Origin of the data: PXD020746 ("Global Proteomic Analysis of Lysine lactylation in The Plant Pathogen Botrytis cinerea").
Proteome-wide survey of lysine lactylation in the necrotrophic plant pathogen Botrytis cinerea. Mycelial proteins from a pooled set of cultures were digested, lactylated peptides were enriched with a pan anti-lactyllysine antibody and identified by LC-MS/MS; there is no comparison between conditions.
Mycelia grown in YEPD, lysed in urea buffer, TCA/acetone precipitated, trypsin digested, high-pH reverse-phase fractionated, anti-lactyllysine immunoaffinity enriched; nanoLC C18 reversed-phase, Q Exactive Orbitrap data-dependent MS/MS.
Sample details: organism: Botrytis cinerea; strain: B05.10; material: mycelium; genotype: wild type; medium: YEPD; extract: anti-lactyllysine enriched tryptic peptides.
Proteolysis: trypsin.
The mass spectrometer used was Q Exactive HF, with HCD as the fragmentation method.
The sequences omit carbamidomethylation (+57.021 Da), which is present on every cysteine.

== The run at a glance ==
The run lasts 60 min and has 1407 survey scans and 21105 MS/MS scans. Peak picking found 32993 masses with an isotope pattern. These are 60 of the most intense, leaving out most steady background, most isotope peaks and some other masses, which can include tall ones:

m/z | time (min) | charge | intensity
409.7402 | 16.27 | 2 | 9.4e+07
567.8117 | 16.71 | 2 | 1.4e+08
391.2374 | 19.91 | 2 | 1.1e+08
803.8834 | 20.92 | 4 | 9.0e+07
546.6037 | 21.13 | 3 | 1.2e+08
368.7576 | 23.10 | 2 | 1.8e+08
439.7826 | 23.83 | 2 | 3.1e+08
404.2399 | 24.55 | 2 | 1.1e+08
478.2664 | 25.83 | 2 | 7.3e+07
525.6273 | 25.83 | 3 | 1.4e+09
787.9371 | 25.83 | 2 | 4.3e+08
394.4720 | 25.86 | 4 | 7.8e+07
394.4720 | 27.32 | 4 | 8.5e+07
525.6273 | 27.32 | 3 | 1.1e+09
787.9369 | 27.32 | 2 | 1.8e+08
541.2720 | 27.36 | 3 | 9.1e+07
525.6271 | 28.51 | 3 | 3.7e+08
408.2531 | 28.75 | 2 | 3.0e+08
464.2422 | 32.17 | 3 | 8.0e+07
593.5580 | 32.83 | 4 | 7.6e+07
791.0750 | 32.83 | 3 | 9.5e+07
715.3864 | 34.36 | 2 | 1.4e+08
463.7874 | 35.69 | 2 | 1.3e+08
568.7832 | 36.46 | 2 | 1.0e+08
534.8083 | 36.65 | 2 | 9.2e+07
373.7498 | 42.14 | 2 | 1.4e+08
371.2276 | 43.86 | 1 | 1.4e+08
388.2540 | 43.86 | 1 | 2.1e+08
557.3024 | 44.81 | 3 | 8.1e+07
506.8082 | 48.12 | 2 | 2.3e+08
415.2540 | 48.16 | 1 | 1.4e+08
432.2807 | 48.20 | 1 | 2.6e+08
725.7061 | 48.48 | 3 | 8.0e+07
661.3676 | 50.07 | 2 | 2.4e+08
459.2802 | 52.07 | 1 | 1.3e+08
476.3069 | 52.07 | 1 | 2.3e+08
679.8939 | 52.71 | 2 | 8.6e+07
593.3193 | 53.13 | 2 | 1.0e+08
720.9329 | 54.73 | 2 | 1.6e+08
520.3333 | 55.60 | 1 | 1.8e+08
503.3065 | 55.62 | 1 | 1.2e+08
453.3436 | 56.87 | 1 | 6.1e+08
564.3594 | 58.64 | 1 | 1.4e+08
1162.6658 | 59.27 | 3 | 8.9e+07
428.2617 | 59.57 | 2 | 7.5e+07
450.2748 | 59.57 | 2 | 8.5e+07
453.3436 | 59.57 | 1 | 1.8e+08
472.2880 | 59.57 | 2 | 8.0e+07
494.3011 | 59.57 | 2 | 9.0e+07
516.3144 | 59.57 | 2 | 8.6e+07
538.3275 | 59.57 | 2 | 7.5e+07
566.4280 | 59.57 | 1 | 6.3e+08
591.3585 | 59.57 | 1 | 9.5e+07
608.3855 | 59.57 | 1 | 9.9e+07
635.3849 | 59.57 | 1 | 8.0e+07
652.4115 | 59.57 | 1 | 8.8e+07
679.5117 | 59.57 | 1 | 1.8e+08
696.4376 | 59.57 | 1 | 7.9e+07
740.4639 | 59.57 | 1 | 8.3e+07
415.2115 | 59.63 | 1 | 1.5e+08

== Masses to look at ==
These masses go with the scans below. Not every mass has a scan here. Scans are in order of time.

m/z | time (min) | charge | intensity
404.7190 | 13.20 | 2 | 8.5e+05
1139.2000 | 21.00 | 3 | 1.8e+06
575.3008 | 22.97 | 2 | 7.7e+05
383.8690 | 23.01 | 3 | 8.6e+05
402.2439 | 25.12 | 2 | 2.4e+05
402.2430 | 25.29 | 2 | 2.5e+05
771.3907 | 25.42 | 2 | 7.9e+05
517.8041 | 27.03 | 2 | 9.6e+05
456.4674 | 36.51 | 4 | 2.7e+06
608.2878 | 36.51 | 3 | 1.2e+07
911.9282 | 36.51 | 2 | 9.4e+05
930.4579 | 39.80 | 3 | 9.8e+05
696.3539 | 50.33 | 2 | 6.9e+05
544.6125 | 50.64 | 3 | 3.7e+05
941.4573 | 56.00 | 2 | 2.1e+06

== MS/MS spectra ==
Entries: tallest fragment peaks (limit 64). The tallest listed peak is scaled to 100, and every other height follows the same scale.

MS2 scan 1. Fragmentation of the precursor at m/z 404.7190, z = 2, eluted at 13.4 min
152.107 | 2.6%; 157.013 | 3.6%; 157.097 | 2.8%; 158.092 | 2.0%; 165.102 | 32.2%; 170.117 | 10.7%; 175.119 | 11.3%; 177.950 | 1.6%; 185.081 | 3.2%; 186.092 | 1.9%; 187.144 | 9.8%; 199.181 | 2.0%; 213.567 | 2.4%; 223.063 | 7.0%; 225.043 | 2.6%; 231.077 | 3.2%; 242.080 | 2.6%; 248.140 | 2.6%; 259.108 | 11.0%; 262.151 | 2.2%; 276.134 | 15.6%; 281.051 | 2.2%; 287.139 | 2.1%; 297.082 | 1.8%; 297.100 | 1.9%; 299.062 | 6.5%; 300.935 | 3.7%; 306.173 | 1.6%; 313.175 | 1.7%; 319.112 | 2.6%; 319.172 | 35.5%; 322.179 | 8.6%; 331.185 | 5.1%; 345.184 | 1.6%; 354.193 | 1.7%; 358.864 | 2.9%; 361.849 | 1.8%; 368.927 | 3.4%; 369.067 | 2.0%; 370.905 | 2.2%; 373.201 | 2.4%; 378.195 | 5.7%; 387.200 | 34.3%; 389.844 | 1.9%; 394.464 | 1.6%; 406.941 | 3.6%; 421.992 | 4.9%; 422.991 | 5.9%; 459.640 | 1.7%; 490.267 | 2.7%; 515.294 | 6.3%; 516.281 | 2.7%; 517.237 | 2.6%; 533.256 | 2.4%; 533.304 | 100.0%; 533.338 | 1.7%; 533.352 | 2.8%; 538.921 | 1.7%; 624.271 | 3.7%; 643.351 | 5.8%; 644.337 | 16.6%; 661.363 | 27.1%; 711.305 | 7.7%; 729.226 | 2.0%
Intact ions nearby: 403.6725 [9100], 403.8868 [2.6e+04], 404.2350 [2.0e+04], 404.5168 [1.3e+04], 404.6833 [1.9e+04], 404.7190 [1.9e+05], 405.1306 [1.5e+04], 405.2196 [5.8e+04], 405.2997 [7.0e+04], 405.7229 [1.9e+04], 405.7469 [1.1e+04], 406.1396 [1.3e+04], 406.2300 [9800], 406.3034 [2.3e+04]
Putative IDs:
- FGAK[hydroxyisobutyryl]GSR (very likely, 90%)
Fragment assignments:
mz,ion
533.304,y4+
319.172,y3+
661.363,y6+
644.337,y6-NH3+
276.134,b3+
175.119,y1+
322.179,y6-H2O++
515.294,y4-H2O+
643.351,y6-H2O+
331.185,y6++
490.267,b4+
516.281,y4-NH3+
248.140,a3+
262.151,y2+
158.092,y1-NH3+

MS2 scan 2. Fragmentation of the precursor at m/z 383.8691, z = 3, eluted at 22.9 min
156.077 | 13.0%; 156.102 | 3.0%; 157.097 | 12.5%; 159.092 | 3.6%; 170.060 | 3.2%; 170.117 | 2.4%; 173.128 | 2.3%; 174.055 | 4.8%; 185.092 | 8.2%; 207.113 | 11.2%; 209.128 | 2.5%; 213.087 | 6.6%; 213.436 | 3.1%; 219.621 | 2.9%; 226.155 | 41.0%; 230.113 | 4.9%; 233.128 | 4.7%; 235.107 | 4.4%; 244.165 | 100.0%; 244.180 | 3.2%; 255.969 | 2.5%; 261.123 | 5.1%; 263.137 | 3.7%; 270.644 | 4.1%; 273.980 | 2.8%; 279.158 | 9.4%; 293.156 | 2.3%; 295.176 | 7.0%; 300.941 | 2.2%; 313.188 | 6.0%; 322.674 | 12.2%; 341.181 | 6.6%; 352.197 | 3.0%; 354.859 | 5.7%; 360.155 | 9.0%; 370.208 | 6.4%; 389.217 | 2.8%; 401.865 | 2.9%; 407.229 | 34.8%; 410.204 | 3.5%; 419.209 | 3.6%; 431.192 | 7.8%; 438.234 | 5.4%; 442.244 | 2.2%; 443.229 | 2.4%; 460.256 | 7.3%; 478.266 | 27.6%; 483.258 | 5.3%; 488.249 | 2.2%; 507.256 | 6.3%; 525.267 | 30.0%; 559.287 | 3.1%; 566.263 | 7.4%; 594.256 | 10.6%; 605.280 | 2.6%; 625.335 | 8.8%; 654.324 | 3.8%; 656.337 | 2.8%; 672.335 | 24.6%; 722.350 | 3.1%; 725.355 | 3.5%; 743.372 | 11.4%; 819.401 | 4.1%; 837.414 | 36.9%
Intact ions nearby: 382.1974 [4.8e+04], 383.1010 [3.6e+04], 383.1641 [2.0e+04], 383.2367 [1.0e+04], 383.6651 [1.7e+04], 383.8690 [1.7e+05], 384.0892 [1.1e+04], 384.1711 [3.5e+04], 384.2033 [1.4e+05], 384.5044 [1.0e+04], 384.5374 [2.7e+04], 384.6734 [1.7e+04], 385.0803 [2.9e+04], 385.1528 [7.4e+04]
Putative IDs:
- SPKPDFAYPK (near certain, 99%)
Fragment assignments:
mz,ion
244.165,y2+
226.155,y2-H2O+
837.414,y7+
407.229,y3+
525.267,b5+
478.266,y4+
672.335,b6+
157.097,b3++
743.372,b7+
207.113,int(AY-CO)
594.256,int(PDFAY)
360.155,int(PDF)
625.335,y5+
185.092,b2+
431.192,int(PDFA)
460.256,y4-H2O+
295.176,b3-H2O+
341.181,int(KPD)
213.087,int(PD)
507.256,b5-H2O+
313.188,b3+
354.859,y9+++
438.234,int(PKPD)
483.258,y8++
261.123,int(YP)
233.128,int(YP-CO)
235.107,int(AY)
819.401,y7-H2O+
654.324,b6-H2O+
263.137,b5++
419.209,y7++
410.204,y7-H2O++
725.355,b7-H2O+
722.350,y6-H2O+
656.337,int(PKPDFA)
389.217,y3-H2O+
488.249,int(KPDF)

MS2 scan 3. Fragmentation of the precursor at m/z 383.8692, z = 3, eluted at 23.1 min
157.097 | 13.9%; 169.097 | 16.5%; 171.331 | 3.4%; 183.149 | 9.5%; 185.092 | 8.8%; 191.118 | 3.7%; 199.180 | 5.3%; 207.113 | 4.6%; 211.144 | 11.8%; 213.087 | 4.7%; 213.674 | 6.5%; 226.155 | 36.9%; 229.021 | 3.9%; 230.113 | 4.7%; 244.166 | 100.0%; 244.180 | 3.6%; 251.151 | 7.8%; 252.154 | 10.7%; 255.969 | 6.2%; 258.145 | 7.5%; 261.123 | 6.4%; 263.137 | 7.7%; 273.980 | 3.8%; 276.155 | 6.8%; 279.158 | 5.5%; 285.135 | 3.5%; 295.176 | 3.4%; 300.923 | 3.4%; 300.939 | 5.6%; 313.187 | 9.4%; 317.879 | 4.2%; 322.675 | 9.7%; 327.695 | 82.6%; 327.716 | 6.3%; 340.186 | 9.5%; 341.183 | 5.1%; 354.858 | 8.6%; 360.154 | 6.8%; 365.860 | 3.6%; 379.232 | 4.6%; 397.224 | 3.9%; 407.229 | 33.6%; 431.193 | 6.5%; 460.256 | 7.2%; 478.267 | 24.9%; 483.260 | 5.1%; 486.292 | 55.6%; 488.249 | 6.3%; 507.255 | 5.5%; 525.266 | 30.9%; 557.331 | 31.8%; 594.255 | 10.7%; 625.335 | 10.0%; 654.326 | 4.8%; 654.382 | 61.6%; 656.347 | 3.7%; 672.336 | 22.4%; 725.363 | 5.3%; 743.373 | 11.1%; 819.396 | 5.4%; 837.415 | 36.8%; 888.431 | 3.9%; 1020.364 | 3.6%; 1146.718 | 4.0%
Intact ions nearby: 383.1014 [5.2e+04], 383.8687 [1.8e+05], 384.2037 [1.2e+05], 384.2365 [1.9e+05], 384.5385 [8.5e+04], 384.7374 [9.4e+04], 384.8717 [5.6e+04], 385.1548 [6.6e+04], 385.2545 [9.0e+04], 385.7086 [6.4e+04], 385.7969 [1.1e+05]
Same precursor as scan 2 and at about the same time. Shared peaks include that scan's b7+, y2+, y3+, y4+, y5+, y7+, y8++ and y9+++.
Putative IDs:
- SPKPDFAYPK (near certain, 99%)
Fragment assignments:
mz,ion
244.166,y2+
226.155,y2-H2O+
837.415,y7+
407.229,y3+
525.266,b5+
478.267,y4+
672.336,b6+
157.097,b3++
743.373,b7+
594.255,int(PDFAY)
625.335,y5+
313.187,b3+
185.092,b2+
354.858,y9+++
263.137,b5++
460.256,y4-H2O+
360.154,int(PDF)
431.193,int(PDFA)
488.249,int(KPDF)
507.255,b5-H2O+
725.363,b7-H2O+
483.260,y8++
341.183,int(KPD)
654.326,b6-H2O+
888.431,b8-H2O+
295.176,b3-H2O+

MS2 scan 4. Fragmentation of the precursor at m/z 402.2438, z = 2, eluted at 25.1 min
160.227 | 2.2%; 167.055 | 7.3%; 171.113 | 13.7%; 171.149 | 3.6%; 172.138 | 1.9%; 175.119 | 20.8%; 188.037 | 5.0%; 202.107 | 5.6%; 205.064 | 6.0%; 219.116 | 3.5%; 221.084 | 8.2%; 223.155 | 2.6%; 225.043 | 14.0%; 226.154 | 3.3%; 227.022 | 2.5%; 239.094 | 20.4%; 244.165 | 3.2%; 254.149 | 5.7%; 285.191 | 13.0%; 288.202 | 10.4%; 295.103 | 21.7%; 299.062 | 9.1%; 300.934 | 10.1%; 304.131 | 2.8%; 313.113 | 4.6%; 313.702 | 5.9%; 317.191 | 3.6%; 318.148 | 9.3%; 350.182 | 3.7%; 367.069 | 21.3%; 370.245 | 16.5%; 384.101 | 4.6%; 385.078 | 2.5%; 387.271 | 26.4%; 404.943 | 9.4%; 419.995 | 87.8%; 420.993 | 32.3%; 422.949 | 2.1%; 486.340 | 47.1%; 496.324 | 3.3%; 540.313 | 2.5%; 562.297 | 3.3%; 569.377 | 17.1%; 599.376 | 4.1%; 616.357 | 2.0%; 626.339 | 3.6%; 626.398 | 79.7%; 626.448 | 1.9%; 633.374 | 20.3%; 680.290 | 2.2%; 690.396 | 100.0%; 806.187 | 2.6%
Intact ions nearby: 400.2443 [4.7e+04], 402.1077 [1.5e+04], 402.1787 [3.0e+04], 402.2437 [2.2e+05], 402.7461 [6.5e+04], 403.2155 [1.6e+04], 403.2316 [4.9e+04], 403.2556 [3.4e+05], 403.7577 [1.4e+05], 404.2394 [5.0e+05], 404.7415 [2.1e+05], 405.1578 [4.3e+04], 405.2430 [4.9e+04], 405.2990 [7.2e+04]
Putative IDs:
- IGM[Oxidation]VVIR (near certain, 99%)
Fragment assignments:
mz,ion
690.396,y6+
626.398,y6-CH4SO+
486.340,y4+
387.271,y3+
175.119,y1+
633.374,y5+
569.377,y5-CH4SO+
370.245,y3-NH3+
171.113,b2+
285.191,y5-CH4SO++
288.202,y2+
318.148,b3+
254.149,b3-CH4SO+
317.191,y5++
304.131,int(GM[Oxidation]V)

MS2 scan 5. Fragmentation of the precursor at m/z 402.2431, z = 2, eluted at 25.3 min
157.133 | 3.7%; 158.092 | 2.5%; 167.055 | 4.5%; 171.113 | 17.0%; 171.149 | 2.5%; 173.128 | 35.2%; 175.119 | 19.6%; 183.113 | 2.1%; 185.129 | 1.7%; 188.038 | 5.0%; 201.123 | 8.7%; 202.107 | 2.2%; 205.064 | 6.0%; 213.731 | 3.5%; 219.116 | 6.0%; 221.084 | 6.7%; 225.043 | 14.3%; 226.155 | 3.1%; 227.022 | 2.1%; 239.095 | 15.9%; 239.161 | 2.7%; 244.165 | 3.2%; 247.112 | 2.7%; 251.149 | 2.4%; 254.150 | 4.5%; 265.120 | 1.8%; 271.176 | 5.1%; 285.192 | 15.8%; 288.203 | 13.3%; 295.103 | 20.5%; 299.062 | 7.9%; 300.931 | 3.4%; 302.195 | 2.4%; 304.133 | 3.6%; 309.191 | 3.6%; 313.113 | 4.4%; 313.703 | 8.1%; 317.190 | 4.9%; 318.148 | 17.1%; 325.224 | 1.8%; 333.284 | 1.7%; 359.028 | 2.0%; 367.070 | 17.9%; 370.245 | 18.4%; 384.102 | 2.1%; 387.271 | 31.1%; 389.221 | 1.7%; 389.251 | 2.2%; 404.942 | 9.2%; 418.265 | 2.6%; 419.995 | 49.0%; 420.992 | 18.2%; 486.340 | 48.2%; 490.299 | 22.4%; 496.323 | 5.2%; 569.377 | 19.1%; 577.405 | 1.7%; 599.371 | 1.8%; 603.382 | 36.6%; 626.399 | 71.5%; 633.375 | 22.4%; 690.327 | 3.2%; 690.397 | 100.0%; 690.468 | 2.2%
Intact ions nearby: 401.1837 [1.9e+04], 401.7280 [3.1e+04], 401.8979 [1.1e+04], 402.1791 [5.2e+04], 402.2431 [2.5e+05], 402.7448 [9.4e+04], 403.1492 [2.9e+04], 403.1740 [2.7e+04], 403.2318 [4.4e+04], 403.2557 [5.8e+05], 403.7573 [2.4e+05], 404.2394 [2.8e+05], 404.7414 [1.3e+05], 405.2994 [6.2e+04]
Same precursor as scan 4 and at about the same time. The peaks in common include that scan's b3+, y1+, y2+, y3+, y4+, y5+, y5++ and y6+.
Putative IDs:
- IGM[Oxidation]VVIR (near certain, 99%)
Fragment assignments:
mz,ion
690.397,y6+
626.399,y6-CH4SO+
486.340,y4+
387.271,y3+
633.375,y5+
175.119,y1+
569.377,y5-CH4SO+
370.245,y3-NH3+
318.148,b3+
171.113,b2+
285.192,y5-CH4SO++
288.203,y2+
271.176,y2-NH3+
317.190,y5++
254.150,b3-CH4SO+
304.133,int(GM[Oxidation]V)
158.092,y1-NH3+

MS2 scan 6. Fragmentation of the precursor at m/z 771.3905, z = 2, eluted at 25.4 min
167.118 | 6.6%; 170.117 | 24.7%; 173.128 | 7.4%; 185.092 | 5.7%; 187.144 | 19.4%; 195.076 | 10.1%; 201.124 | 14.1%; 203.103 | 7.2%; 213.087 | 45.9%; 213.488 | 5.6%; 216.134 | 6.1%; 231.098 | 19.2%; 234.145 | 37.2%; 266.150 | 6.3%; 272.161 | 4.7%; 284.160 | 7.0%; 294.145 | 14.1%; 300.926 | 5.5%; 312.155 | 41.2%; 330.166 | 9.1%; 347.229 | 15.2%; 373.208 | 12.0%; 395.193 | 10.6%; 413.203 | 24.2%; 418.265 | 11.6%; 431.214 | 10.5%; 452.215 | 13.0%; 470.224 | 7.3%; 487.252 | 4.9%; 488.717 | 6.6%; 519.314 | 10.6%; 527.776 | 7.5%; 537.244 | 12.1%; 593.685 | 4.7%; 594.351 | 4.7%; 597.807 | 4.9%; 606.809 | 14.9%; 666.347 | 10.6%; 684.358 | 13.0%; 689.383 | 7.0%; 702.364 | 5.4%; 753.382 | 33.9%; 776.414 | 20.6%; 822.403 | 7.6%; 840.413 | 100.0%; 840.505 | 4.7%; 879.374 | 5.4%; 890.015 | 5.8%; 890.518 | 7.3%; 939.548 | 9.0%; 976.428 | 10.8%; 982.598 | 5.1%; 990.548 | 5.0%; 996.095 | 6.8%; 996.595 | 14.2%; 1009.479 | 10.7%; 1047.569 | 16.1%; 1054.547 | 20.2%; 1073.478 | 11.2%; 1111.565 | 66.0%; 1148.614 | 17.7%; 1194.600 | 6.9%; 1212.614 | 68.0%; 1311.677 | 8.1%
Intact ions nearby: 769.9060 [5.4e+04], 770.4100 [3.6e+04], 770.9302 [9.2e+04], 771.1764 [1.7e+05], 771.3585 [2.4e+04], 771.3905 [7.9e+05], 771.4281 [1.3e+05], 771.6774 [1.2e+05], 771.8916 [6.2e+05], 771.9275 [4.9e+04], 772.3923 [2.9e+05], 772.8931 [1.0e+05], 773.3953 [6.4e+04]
Putative IDs:
- ETVTGK[hydroxyisobutyryl]SSM[Oxidation]TALSK (very likely, 90%)
Fragment assignments:
mz,ion
840.413,y8+
1212.614,y11+
1111.565,y10+
213.087,b2-H2O+
312.155,b3-H2O+
234.145,y2+
753.382,y7+
413.203,b4-H2O+
776.414,y8-CH4SO+
1054.547,y9+
231.098,b2+
1148.614,y11-CH4SO+
1047.569,y10-CH4SO+
347.229,y3+
606.809,y11++
201.124,int(TV)
684.358,b6-H2O+
373.208,int(TGK[hydroxyisobutyryl])
418.265,y4+
666.347,y6+
519.314,y5+
431.214,b4+
330.166,b3+
1311.677,y12+
822.403,y8-H2O+
527.776,y9++
173.128,int(TV-CO)
470.224,b5-H2O+
203.103,a2+
689.383,y7-CH4SO+
1194.600,y11-H2O+
216.134,y2-H2O+
702.364,b6+
990.548,y9-CH4SO+
597.807,y11-H2O++
272.161,int(GK[hydroxyisobutyryl])

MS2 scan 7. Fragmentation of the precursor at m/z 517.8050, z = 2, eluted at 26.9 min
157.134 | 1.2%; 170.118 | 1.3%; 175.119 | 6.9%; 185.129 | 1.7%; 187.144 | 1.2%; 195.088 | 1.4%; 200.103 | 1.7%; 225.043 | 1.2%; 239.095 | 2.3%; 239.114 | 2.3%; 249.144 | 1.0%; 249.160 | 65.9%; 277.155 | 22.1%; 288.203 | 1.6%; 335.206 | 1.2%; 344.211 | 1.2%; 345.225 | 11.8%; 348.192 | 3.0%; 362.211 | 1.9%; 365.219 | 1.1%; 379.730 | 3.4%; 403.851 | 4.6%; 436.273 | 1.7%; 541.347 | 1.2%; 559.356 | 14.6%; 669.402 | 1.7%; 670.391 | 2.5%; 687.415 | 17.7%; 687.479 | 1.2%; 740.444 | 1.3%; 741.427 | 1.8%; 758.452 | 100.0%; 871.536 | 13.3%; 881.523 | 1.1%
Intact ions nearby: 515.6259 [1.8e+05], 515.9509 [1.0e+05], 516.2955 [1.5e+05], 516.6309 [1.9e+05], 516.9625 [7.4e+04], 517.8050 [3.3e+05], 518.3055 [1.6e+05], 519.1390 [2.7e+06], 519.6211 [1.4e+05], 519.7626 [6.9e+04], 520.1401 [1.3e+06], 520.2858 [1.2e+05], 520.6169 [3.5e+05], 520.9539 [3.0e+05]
Putative IDs:
- YLAQK[hydroxyisobutyryl]GIR (very likely, 90%)
Fragment assignments:
mz,ion
758.452,y6+
249.160,a2+
277.155,b2+
687.415,y5+
559.356,y4+
871.536,y7+
345.225,y3+
175.119,y1+
379.730,y6++
348.192,b3+
670.391,y5-NH3+
741.427,y6-NH3+
185.129,int(LA)
436.273,y7++
200.103,int(AQ)
288.203,y2+
344.211,y5++
541.347,y4-H2O+
157.134,int(LA-CO)

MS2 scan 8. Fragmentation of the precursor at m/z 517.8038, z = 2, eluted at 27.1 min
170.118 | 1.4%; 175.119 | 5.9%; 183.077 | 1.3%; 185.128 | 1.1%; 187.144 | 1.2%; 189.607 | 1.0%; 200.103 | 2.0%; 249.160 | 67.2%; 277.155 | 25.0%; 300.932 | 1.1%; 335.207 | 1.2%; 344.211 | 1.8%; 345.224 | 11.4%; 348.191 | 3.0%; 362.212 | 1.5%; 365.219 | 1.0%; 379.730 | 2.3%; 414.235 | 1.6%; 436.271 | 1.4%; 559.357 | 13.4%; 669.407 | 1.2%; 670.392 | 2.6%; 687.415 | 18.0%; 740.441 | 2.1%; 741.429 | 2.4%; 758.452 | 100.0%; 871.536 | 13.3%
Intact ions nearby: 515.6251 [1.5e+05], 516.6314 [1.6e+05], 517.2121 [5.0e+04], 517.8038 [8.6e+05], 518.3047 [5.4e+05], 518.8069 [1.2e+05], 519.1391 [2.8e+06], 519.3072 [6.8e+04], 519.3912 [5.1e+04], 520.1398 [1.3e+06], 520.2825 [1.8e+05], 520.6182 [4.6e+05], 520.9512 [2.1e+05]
The same precursor as scan 7 and at about the same time. The peaks in common include scan 7's y3+, y4+, y5+, y5++, y6+, y6++, y7+ and y7++.
Putative IDs:
- YLAQK[hydroxyisobutyryl]GIR (very likely, 90%)
Fragment assignments:
mz,ion
758.452,y6+
249.160,a2+
277.155,b2+
687.415,y5+
559.357,y4+
871.536,y7+
345.224,y3+
175.119,y1+
348.191,b3+
670.392,y5-NH3+
741.429,y6-NH3+
379.730,y6++
200.103,int(AQ)
344.211,y5++
414.235,int(AQK[hydroxyisobutyryl])
436.271,y7++
185.128,int(LA)

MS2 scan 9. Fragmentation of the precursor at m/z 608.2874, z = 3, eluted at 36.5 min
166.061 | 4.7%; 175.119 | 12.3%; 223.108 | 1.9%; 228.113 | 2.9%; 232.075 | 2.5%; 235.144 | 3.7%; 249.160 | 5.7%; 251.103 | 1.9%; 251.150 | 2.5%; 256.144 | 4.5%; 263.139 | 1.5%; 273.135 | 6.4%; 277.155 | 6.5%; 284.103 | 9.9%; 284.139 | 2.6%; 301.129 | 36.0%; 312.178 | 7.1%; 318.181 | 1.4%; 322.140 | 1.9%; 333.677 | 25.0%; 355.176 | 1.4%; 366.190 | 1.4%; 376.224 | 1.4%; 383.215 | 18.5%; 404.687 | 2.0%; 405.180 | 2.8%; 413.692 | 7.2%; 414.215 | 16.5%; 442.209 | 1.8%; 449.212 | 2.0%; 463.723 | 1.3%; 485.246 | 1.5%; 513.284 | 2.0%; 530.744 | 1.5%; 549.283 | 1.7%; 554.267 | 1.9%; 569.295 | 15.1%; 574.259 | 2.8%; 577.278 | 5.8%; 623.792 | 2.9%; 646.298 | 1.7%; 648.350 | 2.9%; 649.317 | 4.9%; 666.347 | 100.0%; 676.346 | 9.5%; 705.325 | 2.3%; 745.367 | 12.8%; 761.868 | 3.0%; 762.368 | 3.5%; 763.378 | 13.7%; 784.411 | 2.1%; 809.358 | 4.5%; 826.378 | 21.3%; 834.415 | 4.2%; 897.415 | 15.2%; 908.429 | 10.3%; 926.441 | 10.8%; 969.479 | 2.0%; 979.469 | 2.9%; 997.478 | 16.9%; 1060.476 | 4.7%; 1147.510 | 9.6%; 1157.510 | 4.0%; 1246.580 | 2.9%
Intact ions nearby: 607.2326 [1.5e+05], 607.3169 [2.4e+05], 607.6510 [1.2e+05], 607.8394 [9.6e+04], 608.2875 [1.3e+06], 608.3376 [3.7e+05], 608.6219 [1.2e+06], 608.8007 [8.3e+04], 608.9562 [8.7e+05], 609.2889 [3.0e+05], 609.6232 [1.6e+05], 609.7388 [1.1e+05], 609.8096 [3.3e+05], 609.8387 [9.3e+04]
Putative IDs:
- YHLYVSYACPWAHR (near certain, 99%)
Fragment assignments:
mz,ion
666.347,y5+
301.129,b2+
333.677,y5++
826.378,y6+
383.215,y3+
997.478,b8+
414.215,b3+
897.415,y7+
569.295,y4+
763.378,b6+
745.367,b6-H2O+
175.119,y1+
926.441,b7+
908.429,b7-H2O+
1147.510,y9+
676.346,b5+
413.692,y6++
312.178,y2+
277.155,int(LY)
273.135,a2+
577.278,b4+
249.160,int(LY-CO)
649.317,y5-NH3+
1060.476,y8+
256.144,int(PW-CO)
809.358,y6-NH3+
1157.510,b9+
235.144,int(YV-CO)
762.368,y12++ iso1
761.868,y12++
979.469,b8-H2O+
623.792,y10++
1246.580,y10+
648.350,a5+
574.259,y9++
405.180,y6-NH3++
284.139,int(PW)
251.150,int(HL)
232.075,int(AC)
705.325,y11++
513.284,int(HLYV)
969.479,a8+
449.212,y7++
251.103,int(SY)
223.108,int(SY-CO)
322.140,int(SYA)
549.283,a4+
530.744,y8++
263.139,int(YV)
355.176,int(PWA)
366.190,y3-NH3+
376.224,int(LYV)
463.723,b7++

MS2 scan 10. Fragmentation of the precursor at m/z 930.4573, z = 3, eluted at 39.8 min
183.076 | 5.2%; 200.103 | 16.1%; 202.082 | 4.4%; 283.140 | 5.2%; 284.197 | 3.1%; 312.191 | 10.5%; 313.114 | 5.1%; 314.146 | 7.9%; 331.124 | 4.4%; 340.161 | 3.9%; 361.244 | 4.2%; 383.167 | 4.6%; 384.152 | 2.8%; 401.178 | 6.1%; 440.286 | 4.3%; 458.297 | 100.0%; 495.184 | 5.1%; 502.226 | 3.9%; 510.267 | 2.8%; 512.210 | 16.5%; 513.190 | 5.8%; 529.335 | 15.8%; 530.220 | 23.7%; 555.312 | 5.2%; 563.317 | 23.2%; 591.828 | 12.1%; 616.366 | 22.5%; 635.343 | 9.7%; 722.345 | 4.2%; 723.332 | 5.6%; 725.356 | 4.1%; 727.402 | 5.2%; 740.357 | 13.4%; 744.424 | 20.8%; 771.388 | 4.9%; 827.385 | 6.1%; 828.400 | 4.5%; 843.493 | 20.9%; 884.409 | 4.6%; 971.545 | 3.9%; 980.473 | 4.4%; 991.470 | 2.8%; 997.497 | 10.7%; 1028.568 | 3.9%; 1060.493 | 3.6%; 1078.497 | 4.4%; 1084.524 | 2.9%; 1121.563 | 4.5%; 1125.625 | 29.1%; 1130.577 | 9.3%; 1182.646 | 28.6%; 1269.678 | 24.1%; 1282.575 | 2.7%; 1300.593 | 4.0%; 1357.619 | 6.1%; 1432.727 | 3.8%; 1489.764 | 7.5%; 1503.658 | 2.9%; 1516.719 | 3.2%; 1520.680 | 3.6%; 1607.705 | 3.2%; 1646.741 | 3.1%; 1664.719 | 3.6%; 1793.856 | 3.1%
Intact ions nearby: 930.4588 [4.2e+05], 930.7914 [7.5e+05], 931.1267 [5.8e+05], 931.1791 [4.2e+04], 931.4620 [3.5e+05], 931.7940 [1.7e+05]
Putative IDs:
- AQNSEPISGLSSEGYSGPGQVQSAPK[hydroxyisobutyryl]K (very likely, 90%)
Fragment assignments:
mz,ion
458.297,y3+
1125.625,y10+
1182.646,y11+
1269.678,y12+
530.220,b5+
563.317,y10++
616.366,y5+
843.493,y7+
744.424,y6+
512.210,b5-H2O+
200.103,b2+
529.335,y4+
740.357,b7+
591.828,y11++
997.497,b10+
312.191,int(PK[hydroxyisobutyryl])
635.343,y12++
1130.577,y22++
314.146,b3+
1489.764,y14+
827.385,b8+
1357.619,b14+
401.178,b4+
513.190,b5-NH3+
723.332,b7-NH3+
283.140,int(PGQ)
727.402,y6-NH3+
555.312,int(PISGLS)
183.076,b2-NH3+
313.114,int(NSE-H2O)
383.167,b4-H2O+
884.409,b9+
1121.563,y22-H2O++
331.124,int(NSE)
202.082,int(NS)
980.473,b10-NH3+
440.286,y3-H2O+
361.244,y2+
722.345,b7-H2O+
1300.593,b13+
971.545,y8+
1028.568,y9+
340.161,int(GPGQ)
502.226,a5+
1520.680,b15+
1607.705,b16+
284.197,int(PK[hydroxyisobutyryl]-CO)
1646.741,b17-H2O+
1084.524,b11+
1503.658,b15-NH3+
384.152,b4-NH3+
510.267,int(PGQVQ)

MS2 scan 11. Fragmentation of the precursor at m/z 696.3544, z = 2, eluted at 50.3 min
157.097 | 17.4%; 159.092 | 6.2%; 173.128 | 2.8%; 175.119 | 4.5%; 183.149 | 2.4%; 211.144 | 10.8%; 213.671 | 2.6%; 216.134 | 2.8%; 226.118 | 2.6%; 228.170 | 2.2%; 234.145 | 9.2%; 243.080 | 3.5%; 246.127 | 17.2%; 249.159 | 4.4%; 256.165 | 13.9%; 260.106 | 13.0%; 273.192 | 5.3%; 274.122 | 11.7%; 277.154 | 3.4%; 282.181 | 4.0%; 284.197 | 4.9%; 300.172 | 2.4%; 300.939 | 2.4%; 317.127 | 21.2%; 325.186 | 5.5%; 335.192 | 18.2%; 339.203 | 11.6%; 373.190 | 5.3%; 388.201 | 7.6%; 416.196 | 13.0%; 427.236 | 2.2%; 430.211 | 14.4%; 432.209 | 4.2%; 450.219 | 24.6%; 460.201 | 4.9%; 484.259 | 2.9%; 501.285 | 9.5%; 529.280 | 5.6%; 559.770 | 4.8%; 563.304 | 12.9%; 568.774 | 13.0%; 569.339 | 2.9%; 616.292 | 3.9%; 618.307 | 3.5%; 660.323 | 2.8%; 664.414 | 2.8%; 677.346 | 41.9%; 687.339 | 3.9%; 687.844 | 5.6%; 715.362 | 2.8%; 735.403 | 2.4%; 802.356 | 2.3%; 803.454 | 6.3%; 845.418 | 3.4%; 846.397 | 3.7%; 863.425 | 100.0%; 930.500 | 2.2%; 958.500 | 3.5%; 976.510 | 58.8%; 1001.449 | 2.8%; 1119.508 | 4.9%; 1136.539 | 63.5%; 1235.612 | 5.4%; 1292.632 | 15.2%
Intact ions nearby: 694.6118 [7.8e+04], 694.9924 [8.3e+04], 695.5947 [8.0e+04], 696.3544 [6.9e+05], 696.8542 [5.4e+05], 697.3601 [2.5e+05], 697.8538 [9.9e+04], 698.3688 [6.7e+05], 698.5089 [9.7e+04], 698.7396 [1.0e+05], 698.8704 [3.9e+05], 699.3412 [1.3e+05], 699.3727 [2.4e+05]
Putative IDs:
- VGVCLWNIDTSK (near certain, 99%)
Fragment assignments:
mz,ion
863.425,y7+
1136.539,y9+
976.510,y8+
677.346,y6+
450.219,y4+
317.127,int(GVC)
335.192,y3+
157.097,b2+
246.127,int(CL-CO)
1292.632,y11+
430.211,int(GVCL)
256.165,b3+
260.106,int(VC)
416.196,b4+
568.774,y9++
563.304,y5+
274.122,int(CL)
501.285,a5+
234.145,y2+
388.201,a4+
159.092,immonium W
529.280,b5+
687.844,p-NH3++
1235.612,y10+
373.190,int(VCL)
1119.508,y9-NH3+
460.201,int(CLW)
559.770,y9-H2O++
432.209,y4-H2O+
846.397,y7-NH3+
618.307,y10++
958.500,y8-H2O+
845.418,y7-H2O+
715.362,b6+
660.323,y6-NH3+
216.134,y2-H2O+
300.172,int(LW)
228.170,a3+

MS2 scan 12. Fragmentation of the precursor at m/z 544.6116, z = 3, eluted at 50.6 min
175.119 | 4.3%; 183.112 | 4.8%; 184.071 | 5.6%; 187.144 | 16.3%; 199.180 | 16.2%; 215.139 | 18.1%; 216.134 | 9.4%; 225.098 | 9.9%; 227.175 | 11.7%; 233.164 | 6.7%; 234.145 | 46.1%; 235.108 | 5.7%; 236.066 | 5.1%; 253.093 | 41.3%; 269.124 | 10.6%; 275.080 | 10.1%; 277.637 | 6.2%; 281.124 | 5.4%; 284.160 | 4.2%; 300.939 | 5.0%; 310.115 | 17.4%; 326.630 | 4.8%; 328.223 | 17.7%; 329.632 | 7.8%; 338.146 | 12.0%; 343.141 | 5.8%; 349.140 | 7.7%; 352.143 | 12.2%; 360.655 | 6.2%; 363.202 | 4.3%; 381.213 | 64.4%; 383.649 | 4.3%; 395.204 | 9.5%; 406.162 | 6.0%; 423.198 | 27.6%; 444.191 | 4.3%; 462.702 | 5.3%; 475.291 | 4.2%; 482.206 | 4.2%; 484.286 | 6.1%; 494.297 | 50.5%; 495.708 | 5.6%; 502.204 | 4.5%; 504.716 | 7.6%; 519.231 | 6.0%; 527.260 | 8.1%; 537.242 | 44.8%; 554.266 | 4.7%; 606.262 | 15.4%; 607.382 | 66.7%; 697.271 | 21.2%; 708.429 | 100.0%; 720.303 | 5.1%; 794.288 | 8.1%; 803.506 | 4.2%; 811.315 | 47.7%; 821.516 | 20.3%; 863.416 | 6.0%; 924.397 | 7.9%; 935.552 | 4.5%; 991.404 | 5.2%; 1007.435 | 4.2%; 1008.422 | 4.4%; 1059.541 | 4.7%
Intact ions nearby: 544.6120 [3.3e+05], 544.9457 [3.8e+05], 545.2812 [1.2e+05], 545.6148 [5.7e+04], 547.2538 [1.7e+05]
Putative IDs:
- DHGINCNLTLLFSK (near certain, 99%)
Fragment assignments:
mz,ion
708.429,y6+
607.382,y5+
381.213,y3+
494.297,y4+
811.315,b7+
234.145,y2+
537.242,b5+
253.093,b2+
423.198,b4+
697.271,b6+
821.516,y7+
215.139,int(LT)
328.223,int(LTL)
310.115,b3+
187.144,int(LT-CO)
199.180,int(LL-CO)
227.175,int(LL)
269.124,b5++
275.080,int(NC)
225.098,a2+
395.204,a4+
216.134,y2-H2O+
794.288,b7-NH3+
924.397,b8+
349.140,b6++
504.716,b9-NH3++
406.162,b7++
519.231,b5-H2O+
235.108,int(FS)
462.702,b8++
502.204,int(INCN)
935.552,y8+
1008.422,b9-NH3+
363.202,y3-H2O+
803.506,y7-H2O+
1007.435,b9-H2O+
475.291,int(TLLF)

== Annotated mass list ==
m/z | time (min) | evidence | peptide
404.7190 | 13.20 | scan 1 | FGAK[hydroxyisobutyryl]GSR
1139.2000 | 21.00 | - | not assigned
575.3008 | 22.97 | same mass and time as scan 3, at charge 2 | SPKPDFAYPK
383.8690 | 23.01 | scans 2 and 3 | SPKPDFAYPK
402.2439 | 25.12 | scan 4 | IGM[Oxidation]VVIR
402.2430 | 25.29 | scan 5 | IGM[Oxidation]VVIR
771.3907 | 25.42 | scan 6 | ETVTGK[hydroxyisobutyryl]SSM[Oxidation]TALSK
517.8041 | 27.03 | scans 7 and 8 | YLAQK[hydroxyisobutyryl]GIR
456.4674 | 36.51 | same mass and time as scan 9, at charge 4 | YHLYVSYACPWAHR
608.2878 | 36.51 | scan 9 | YHLYVSYACPWAHR
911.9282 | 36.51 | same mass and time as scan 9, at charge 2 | YHLYVSYACPWAHR
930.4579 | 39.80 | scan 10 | AQNSEPISGLSSEGYSGPGQVQSAPK[hydroxyisobutyryl]K
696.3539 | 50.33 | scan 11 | VGVCLWNIDTSK
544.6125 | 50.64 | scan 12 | DHGINCNLTLLFSK
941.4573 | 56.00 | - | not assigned